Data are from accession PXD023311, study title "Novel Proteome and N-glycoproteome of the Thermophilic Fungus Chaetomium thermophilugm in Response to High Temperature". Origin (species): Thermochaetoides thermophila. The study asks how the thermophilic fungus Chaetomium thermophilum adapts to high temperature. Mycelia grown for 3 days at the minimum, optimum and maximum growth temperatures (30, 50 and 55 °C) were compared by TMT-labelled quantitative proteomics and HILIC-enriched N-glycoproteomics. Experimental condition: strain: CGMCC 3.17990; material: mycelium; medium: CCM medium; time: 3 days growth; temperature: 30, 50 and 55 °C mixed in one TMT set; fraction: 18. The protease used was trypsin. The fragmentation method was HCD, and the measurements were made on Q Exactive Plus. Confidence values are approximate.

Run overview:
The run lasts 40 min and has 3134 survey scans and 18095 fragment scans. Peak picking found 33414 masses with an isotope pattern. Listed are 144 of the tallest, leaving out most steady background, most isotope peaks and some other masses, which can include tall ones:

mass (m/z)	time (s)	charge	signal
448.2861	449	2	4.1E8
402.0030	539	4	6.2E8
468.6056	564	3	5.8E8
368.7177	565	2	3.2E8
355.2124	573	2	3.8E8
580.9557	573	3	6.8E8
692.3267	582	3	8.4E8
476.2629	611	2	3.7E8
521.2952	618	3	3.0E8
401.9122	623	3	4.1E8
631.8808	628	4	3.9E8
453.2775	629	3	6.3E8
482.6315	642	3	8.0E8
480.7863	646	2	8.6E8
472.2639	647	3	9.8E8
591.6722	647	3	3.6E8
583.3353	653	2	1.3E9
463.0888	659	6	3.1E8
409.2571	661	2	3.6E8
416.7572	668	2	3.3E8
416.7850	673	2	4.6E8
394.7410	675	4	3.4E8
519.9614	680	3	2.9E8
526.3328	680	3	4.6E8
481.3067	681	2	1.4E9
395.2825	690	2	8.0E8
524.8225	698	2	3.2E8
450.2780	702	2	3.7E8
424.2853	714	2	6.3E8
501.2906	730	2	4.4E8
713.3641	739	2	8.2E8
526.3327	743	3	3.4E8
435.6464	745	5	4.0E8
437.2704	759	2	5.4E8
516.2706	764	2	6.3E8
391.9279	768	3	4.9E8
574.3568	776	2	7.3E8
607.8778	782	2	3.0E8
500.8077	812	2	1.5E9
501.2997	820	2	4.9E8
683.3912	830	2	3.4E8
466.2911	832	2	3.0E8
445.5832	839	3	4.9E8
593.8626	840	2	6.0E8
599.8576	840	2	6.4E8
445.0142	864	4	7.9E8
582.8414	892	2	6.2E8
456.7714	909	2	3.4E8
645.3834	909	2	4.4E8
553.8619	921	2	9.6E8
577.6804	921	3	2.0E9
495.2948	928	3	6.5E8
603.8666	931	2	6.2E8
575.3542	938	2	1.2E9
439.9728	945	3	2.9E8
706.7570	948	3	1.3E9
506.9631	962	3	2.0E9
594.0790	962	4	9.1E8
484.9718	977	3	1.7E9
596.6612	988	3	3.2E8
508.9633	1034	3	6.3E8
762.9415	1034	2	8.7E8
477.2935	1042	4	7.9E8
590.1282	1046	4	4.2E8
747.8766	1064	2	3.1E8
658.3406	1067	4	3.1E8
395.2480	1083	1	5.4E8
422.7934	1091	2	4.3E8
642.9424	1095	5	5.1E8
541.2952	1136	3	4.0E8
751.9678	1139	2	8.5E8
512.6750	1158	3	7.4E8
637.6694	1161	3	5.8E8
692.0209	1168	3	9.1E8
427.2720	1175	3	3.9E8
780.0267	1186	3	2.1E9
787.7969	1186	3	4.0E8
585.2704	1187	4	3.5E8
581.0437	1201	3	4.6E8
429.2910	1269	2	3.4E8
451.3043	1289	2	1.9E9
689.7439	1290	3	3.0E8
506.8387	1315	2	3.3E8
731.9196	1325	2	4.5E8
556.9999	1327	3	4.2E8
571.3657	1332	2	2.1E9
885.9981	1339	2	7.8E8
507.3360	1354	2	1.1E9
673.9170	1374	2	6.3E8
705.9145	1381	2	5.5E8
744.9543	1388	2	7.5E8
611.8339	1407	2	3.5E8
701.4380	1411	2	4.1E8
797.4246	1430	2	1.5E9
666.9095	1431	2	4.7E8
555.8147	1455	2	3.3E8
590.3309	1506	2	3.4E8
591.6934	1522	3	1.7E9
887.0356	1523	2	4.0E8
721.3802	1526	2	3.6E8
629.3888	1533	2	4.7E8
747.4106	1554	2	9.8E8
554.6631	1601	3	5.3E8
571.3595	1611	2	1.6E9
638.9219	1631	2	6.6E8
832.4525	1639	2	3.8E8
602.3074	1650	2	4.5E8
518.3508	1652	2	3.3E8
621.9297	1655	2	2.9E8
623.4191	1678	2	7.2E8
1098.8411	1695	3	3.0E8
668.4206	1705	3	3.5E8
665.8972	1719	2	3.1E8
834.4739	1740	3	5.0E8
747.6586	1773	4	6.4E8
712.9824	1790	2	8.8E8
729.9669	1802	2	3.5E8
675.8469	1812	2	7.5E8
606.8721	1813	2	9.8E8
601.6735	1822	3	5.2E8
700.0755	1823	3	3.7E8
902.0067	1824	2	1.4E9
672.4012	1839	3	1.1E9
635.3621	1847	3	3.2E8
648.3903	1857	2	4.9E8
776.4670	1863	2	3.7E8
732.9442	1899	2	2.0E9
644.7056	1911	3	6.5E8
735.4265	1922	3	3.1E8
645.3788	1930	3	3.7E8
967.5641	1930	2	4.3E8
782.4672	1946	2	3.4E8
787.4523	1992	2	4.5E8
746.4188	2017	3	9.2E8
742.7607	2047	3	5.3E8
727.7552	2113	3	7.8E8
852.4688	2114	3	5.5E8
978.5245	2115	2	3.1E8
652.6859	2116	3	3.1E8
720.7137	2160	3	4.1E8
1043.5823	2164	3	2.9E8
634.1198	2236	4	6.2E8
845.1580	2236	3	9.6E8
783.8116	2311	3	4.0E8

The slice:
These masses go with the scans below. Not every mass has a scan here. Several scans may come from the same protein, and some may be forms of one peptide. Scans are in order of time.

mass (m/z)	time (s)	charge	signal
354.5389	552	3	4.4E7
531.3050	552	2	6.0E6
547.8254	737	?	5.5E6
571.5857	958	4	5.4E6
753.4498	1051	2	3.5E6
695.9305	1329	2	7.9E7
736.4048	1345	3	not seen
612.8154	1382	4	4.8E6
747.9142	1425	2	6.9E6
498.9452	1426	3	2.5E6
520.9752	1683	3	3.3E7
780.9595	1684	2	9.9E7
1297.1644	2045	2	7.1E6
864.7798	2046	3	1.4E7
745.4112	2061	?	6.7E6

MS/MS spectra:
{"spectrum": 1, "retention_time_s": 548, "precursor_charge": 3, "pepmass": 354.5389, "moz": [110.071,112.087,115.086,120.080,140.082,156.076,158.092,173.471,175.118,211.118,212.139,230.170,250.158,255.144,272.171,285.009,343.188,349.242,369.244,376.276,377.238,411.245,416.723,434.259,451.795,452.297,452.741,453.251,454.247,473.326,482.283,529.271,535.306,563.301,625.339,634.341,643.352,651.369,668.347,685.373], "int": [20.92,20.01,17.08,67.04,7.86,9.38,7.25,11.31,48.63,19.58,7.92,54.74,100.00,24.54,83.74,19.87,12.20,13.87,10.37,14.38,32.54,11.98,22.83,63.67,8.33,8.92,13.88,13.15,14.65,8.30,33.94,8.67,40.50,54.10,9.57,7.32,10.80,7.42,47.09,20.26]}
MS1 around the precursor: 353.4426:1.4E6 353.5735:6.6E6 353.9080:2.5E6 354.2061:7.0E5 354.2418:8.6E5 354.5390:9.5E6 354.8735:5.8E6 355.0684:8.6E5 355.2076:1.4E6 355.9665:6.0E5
Peaks accounted for:
- 112.087: Imm-R-NH3
- 120.080: Imm-F
- 158.092: y_1-NH3
- 175.118: y_1
- 230.170: intact tag
- 250.158: y_4 2+
- 255.144: y_2-NH3
- 272.171: y_2
- 343.188: y_6 2+
- 349.242: a_1
- 377.238: b_1
- 411.245: y_3-NH3
- 434.259: b_2
- 482.283: y_4-NH3
- 535.306: a_3
- 563.301: b_3
- 634.341: b_4
- 668.347: y_6-NH3
- 685.373: y_6
Peptide call: [TMT6plex]-FGEARPR
Confidence in the match: 0.99

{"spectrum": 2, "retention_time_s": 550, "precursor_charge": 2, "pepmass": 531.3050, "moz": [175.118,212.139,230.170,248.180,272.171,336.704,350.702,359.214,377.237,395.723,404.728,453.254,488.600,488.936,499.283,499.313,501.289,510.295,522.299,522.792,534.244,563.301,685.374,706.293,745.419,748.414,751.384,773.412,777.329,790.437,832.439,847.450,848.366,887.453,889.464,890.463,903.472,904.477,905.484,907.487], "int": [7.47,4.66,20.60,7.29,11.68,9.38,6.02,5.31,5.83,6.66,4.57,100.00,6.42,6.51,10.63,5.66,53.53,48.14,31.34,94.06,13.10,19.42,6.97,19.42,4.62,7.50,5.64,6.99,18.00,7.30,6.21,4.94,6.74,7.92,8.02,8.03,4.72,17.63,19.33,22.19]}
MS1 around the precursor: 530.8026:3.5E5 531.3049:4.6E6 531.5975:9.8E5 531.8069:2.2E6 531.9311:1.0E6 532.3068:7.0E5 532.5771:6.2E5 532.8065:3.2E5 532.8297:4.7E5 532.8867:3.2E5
The same neutral mass as scan 1, at another charge and at about the same time. Shared peaks include that scan's b_1, b_3, y_1, y_2 and y_6.
Peaks accounted for:
- 175.118: y_1
- 230.170: intact tag
- 272.171: y_2
- 377.237: b_1
- 395.723: b_5 2+
- 499.313: y_4
- 522.299: p-H2O 2+
- 522.792: p-NH3 2+
- 563.301: b_3
- 685.374: y_6
- 773.412: b_5-NH3
- 790.437: b_5
Peptide call: [TMT6plex]-FGEARPR
Confidence in the match: 0.90

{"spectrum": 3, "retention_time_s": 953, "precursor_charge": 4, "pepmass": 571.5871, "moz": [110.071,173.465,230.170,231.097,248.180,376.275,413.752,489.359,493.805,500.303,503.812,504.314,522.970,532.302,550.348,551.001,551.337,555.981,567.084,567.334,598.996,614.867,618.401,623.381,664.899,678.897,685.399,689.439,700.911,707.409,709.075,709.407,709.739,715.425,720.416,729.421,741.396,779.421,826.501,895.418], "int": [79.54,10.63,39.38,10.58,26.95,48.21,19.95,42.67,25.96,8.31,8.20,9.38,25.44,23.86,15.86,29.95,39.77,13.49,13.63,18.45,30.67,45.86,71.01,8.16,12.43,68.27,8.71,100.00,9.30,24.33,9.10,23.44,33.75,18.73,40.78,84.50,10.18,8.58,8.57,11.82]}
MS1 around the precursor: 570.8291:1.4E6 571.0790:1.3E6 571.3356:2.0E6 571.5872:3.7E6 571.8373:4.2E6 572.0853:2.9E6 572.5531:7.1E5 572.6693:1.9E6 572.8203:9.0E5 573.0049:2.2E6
Peaks accounted for:
- 110.071: Imm-H
- 230.170: intact tag
- 376.275: y_1
- 413.752: y_5 2+
- 489.359: y_2
- 493.805: b_4 2+
- 532.302: b_9 3+
- 550.348: b_5 2+
- 555.981: b_10 3+
- 567.084: p-H2O 4+
- 567.334: p-NH3 4+
- 598.996: b_11 3+
- 614.867: b_6 2+
- 618.401: y_3
- 678.897: b_7 2+
- 689.439: y_4
- 720.416: b_8-H2O 2+
- 729.421: b_8 2+
- 826.501: y_5
Peptide call: [TMT6plex]-LNK[TMT6plex]D[Carbamidomethyl]LEQTHAEIK[TMT6plex]
Confidence in the match: 0.70
Next best: anything else (0.30)

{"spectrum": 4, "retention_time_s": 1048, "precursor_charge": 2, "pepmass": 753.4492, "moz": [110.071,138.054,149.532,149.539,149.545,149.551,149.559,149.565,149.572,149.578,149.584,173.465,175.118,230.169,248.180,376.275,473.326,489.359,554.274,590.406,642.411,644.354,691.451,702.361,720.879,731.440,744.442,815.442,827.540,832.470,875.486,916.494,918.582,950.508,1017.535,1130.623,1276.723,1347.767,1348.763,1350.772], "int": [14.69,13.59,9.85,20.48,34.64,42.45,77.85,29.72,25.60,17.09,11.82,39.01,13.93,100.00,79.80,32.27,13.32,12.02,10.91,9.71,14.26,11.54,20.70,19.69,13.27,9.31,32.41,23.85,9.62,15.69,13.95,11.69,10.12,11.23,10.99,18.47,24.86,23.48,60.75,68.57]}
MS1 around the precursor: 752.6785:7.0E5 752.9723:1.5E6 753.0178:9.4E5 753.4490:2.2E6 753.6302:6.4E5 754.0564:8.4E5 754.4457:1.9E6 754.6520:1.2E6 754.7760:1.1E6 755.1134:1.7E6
Peaks accounted for:
- 230.169: intact tag
- 376.275: y_1
- 489.359: y_2
- 590.406: y_3
- 691.451: y_4
- 702.361: b_5
- 744.442: p-H2O 2+
- 815.442: b_6
- 916.494: b_7
- 918.582: y_6
- 1017.535: b_8
- 1130.623: b_9
Peptide call: [TMT6plex]-PSSSNITTLK[TMT6plex]
Confidence in the match: 0.99

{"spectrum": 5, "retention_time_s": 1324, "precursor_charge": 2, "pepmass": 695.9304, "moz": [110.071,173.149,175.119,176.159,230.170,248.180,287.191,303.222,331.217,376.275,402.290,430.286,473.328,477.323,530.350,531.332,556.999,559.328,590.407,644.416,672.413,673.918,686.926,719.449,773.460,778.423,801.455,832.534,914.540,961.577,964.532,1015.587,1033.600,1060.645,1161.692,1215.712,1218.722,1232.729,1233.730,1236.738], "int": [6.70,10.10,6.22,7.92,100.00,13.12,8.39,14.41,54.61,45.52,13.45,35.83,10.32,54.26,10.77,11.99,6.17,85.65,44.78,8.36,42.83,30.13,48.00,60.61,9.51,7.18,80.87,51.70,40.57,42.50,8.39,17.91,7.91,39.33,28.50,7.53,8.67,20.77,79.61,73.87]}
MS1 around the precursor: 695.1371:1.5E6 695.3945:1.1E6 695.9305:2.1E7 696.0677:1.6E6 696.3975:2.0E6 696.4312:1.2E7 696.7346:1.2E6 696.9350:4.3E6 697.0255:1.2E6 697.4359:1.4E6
Peaks accounted for:
- 230.170: intact tag
- 303.222: a_1
- 331.217: b_1
- 376.275: y_1
- 402.290: a_2
- 430.286: b_2
- 477.323: y_2
- 531.332: a_3
- 559.328: b_3
- 590.407: y_3
- 644.416: a_4
- 672.413: b_4
- 686.926: p-H2O 2+
- 719.449: y_4
- 773.460: a_5
- 801.455: b_5
- 832.534: y_5
- 914.540: b_6
- 961.577: y_6
- 1015.587: b_7
- 1060.645: y_7
Peptide call: [TMT6plex]-TVEIEITK[TMT6plex]
Confidence in the match: 0.99

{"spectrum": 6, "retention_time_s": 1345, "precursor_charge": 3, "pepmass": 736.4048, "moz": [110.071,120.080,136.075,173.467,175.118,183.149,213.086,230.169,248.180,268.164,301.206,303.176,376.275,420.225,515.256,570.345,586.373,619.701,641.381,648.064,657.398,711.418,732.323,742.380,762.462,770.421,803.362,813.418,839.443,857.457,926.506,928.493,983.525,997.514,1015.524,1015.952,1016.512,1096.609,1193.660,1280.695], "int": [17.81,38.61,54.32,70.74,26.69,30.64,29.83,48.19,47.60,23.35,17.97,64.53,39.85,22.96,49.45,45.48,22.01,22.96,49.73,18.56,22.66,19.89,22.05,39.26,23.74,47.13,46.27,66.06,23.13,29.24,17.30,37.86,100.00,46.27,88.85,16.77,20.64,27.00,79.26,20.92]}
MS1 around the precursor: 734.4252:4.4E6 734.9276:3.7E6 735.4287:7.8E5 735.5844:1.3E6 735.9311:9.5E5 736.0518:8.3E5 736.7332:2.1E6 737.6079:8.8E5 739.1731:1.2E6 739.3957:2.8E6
Peaks accounted for:
- 175.118: y_1
- 230.169: intact tag
- 268.164: int PIG
- 301.206: b_1
- 303.176: y_2
- 570.345: b_4
- 641.381: b_5
- 770.421: b_6
- 839.443: b_7-H2O
- 857.457: b_7
- 928.493: b_8
- 997.514: b_9-H2O
- 1015.524: b_9
Peptide call: [TMT6plex]-APATAESASPIGIANLPNQR
Confidence in the match: 0.90

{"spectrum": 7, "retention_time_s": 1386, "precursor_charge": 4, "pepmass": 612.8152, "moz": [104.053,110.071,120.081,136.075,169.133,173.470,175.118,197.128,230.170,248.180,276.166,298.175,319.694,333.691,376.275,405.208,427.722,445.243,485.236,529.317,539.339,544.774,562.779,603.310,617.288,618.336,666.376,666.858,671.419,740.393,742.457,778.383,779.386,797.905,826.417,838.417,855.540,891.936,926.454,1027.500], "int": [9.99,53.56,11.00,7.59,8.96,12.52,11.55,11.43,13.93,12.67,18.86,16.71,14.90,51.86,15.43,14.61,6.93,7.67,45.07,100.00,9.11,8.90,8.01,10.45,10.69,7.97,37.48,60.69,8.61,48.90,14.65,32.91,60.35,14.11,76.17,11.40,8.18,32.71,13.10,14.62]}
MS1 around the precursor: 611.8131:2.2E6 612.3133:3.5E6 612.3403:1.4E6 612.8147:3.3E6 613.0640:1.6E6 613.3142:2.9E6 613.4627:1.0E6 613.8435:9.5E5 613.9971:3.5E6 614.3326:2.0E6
Peaks accounted for:
- 104.053: Imm-M
- 110.071: Imm-H
- 120.081: Imm-F
- 175.118: y_1
- 230.170: intact tag
- 276.166: y_2
- 333.691: b_4 2+
- 405.208: y_3
- 427.722: b_6 2+
- 485.236: b_7 2+
- 529.317: b_3
- 617.288: y_5
- 618.336: y_8 2+
- 666.376: b_4
- 666.858: y_9 2+
- 740.393: y_10 2+
- 797.905: y_11 2+
- 826.417: y_12 2+
- 891.936: y_13 2+
Peptide call: [TMT6plex]-ALDHMGDFPFK[TMT6plex]NPDETR
Confidence in the match: 0.99

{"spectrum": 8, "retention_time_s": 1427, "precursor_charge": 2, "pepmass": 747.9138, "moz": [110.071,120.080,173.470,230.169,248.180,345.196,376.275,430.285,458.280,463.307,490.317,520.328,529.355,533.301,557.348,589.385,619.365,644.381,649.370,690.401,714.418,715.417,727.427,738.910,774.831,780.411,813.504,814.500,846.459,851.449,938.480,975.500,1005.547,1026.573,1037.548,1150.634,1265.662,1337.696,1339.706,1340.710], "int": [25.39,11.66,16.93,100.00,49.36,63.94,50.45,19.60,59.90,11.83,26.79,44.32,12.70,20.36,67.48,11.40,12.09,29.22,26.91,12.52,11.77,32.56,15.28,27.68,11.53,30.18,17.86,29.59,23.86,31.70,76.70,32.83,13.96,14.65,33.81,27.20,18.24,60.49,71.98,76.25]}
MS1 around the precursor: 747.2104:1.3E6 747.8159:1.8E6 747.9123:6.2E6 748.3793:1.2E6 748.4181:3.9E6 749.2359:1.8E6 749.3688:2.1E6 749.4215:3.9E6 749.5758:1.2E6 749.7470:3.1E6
Peaks accounted for:
- 230.169: intact tag
- 345.196: b_1
- 376.275: y_1
- 430.285: a_2
- 458.280: b_2
- 463.307: y_2
- 520.328: y_3
- 529.355: a_3
- 557.348: b_3
- 644.381: b_4
- 649.370: y_4
- 715.417: b_5
- 738.910: p-H2O 2+
- 780.411: y_5
- 846.459: b_6
- 851.449: y_6
- 938.480: y_7
- 975.500: b_7
- 1037.548: y_8
- 1150.634: y_9
Peptide call: [TMT6plex]-DLVSAMEGSK[TMT6plex]
Confidence in the match: 0.99

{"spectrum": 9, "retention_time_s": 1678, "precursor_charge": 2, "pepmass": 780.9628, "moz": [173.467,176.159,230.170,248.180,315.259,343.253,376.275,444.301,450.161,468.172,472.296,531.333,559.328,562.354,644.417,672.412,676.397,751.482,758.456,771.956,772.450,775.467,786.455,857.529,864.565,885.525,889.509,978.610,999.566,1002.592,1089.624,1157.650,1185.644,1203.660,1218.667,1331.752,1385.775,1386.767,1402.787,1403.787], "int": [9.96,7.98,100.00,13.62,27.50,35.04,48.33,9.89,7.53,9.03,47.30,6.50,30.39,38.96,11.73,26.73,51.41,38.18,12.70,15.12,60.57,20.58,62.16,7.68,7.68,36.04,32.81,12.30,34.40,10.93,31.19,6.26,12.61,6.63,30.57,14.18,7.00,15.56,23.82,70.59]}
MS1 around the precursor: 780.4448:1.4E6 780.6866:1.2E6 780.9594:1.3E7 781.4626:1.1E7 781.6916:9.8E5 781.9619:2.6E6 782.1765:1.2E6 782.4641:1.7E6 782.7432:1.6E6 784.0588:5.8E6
Peaks accounted for:
- 230.170: intact tag
- 315.259: a_1
- 343.253: b_1
- 376.275: y_1
- 444.301: a_2
- 472.296: b_2
- 531.333: a_3
- 559.328: b_3
- 562.354: y_2
- 644.417: a_4
- 672.412: b_4
- 676.397: y_3
- 758.456: a_5
- 771.956: p-H2O 2+
- 772.450: p-NH3 2+
- 775.467: y_4
- 786.455: b_5
- 857.529: a_6
- 885.525: b_6
- 889.509: y_5
- 999.566: b_7
- 1002.592: y_6
- 1089.624: y_7
- 1157.650: a_8
- 1185.644: b_8
- 1218.667: y_8
Peptide call: [TMT6plex]-LESLNVNWK[TMT6plex]
Confidence in the match: 0.99

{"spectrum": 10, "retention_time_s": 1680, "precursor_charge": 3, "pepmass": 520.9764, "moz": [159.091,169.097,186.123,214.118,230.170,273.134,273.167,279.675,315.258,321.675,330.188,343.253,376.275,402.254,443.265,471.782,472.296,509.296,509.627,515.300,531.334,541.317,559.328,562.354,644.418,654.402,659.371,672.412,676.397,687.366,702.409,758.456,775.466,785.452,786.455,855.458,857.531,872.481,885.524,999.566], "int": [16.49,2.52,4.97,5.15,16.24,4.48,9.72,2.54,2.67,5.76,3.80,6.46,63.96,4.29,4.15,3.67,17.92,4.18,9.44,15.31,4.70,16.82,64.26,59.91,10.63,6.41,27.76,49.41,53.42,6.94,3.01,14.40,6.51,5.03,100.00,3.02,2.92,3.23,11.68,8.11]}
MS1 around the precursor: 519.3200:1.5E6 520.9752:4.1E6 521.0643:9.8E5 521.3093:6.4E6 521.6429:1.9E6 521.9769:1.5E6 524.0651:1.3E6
The same neutral mass as scan 9, in a different charge state and at about the same time. Recurring here: that scan's b_4, b_5, b_6, b_7, y_1, y_2, y_3 and y_4.
Peaks accounted for:
- 159.091: Imm-W
- 186.123: int NV-CO
- 214.118: int NV
- 230.170: intact tag
- 273.167: y_2-NH3 2+
- 315.258: a_1
- 330.188: y_3-NH3 2+
- 343.253: b_1
- 376.275: y_1
- 472.296: b_2
- 515.300: p-NH3 3+
- 531.334: a_3
- 541.317: b_3-H2O
- 559.328: b_3
- 562.354: y_2
- 644.418: a_4
- 654.402: b_4-H2O
- 659.371: y_3-NH3
- 672.412: b_4
- 676.397: y_3
- 758.456: a_5
- 775.466: y_4
- 786.455: b_5
- 857.531: a_6
- 872.481: y_5-NH3
- 885.524: b_6
- 999.566: b_7
Peptide call: [TMT6plex]-LESLNVNWK[TMT6plex]
Confidence in the match: 0.99

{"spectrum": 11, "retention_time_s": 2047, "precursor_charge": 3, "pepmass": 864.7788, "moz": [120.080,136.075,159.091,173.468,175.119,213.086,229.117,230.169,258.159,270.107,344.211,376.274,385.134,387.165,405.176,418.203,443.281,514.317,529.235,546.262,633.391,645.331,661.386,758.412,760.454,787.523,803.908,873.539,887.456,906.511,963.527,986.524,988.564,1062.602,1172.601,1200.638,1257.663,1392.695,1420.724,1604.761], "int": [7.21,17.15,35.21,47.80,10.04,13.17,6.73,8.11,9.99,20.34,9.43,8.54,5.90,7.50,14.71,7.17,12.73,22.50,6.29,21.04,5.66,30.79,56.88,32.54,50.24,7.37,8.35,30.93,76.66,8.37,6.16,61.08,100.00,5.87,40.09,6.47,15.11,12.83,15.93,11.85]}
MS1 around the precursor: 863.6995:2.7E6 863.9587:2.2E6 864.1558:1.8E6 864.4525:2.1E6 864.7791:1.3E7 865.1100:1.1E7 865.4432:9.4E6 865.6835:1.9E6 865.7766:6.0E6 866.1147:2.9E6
Peaks accounted for:
- 120.080: Imm-F
- 136.075: Imm-Y
- 159.091: Imm-W
- 175.119: y_1
- 213.086: int DP
- 229.117: int LD
- 230.169: intact tag
- 270.107: int PDG
- 344.211: b_1
- 385.134: int DPDG
- 418.203: y_3
- 443.281: b_2
- 514.317: b_3
- 529.235: y_4-NH3
- 546.262: y_4
- 633.391: a_4
- 645.331: y_5
- 661.386: b_4
- 758.412: y_6
- 760.454: b_5
- 873.539: b_6
- 887.456: y_7
- 986.524: y_8
- 988.564: b_7
- 1172.601: y_9
- 1200.638: b_9
- 1257.663: b_10
- 1392.695: y_11
- 1420.724: b_11
- 1604.761: y_13
Peptide call: [TMT6plex]-NVAFVLDPDGYWVEIVQNER
Confidence in the match: 0.99

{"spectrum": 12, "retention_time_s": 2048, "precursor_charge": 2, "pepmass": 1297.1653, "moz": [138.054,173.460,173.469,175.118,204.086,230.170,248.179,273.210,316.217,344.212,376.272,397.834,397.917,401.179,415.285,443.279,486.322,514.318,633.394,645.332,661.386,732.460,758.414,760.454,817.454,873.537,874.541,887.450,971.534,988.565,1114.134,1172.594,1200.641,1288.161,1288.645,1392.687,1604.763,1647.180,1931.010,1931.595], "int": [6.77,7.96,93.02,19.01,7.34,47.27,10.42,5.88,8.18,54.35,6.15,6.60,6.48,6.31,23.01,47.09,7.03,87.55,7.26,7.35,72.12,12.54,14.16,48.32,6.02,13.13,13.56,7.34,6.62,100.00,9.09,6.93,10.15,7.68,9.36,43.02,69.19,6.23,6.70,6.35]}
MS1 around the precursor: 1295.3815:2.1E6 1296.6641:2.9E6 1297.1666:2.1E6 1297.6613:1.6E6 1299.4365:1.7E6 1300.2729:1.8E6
Peaks accounted for:
- 175.118: y_1
- 230.170: intact tag
- 316.217: a_1
- 344.212: b_1
- 401.179: y_3-NH3
- 415.285: a_2
- 443.279: b_2
- 486.322: a_3
- 514.318: b_3
- 633.394: a_4
- 645.332: y_5
- 661.386: b_4
- 732.460: a_5
- 758.414: y_6
- 760.454: b_5
- 873.537: b_6
- 874.541: b_6 M+1
- 887.450: y_7
- 971.534: b_7-NH3
- 988.565: b_7
- 1172.594: y_9
- 1200.641: b_9
- 1288.161: p-NH3 2+
- 1392.687: y_11
- 1604.763: y_13
Peptide call: [TMT6plex]-NVAFVLDPDGYWVEIVQNER at M+1
Confidence in the match: 0.99

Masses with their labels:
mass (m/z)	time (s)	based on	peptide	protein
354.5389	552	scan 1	[TMT6plex]-FGEARPR	Putative GTP binding protein (G0SF92)
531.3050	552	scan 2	[TMT6plex]-FGEARPR	Putative GTP binding protein (G0SF92)
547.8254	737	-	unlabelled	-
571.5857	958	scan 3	[TMT6plex]-LNK[TMT6plex]D[Carbamidomethyl]LEQTHAEIK[TMT6plex] (uncertain)	Putative GTP binding protein (G0SF92), if the peptide is right
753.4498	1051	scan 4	[TMT6plex]-PSSSNITTLK[TMT6plex]	Putative ras guanyl-nucleotide exchange factor (G0RZ91)
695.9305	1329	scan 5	[TMT6plex]-TVEIEITK[TMT6plex]	Putative GTP binding protein (G0SF92)
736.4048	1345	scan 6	[TMT6plex]-APATAESASPIGIANLPNQR	Putative GTP binding protein (G0SF92)
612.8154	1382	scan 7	[TMT6plex]-ALDHMGDFPFK[TMT6plex]NPDETR	AB hydrolase-1 domain-containing protein (G0S7U0)
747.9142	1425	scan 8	[TMT6plex]-DLVSAMEGSK[TMT6plex]	Putative ras guanyl-nucleotide exchange factor (G0RZ91)
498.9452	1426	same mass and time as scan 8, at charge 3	[TMT6plex]-DLVSAMEGSK[TMT6plex]	Putative ras guanyl-nucleotide exchange factor (G0RZ91)
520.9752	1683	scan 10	[TMT6plex]-LESLNVNWK[TMT6plex]	Lactoylglutathione lyase (G0SAR3)
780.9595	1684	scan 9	[TMT6plex]-LESLNVNWK[TMT6plex]	Lactoylglutathione lyase (G0SAR3)
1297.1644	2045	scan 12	[TMT6plex]-NVAFVLDPDGYWVEIVQNER at M+1	Lactoylglutathione lyase (G0SAR3)
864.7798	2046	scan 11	[TMT6plex]-NVAFVLDPDGYWVEIVQNER	Lactoylglutathione lyase (G0SAR3)
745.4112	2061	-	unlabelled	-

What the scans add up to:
- Scans 1, 2, 5 and 6: 3 peptides of Putative GTP binding protein (CTHT_0061230, G0SF92, Chaetomium thermophilum). These scans cover residues 2-21, 73-80 and 304-310 of its 385 residues. Scan 3 may belong here too.
- Scans 4 and 8: 2 peptides of Putative ras guanyl-nucleotide exchange factor (CTHT_0002130, G0RZ91, Chaetomium thermophilum). These scans cover residues 305-314 and 969-978 of its 1064 residues.
- Scans 9, 10, 11 and 12: 2 peptides of Lactoylglutathione lyase (CTHT_0043200, G0SAR3, Chaetomium thermophilum). These scans cover residues 277-285 and 295-314 of its 325 residues.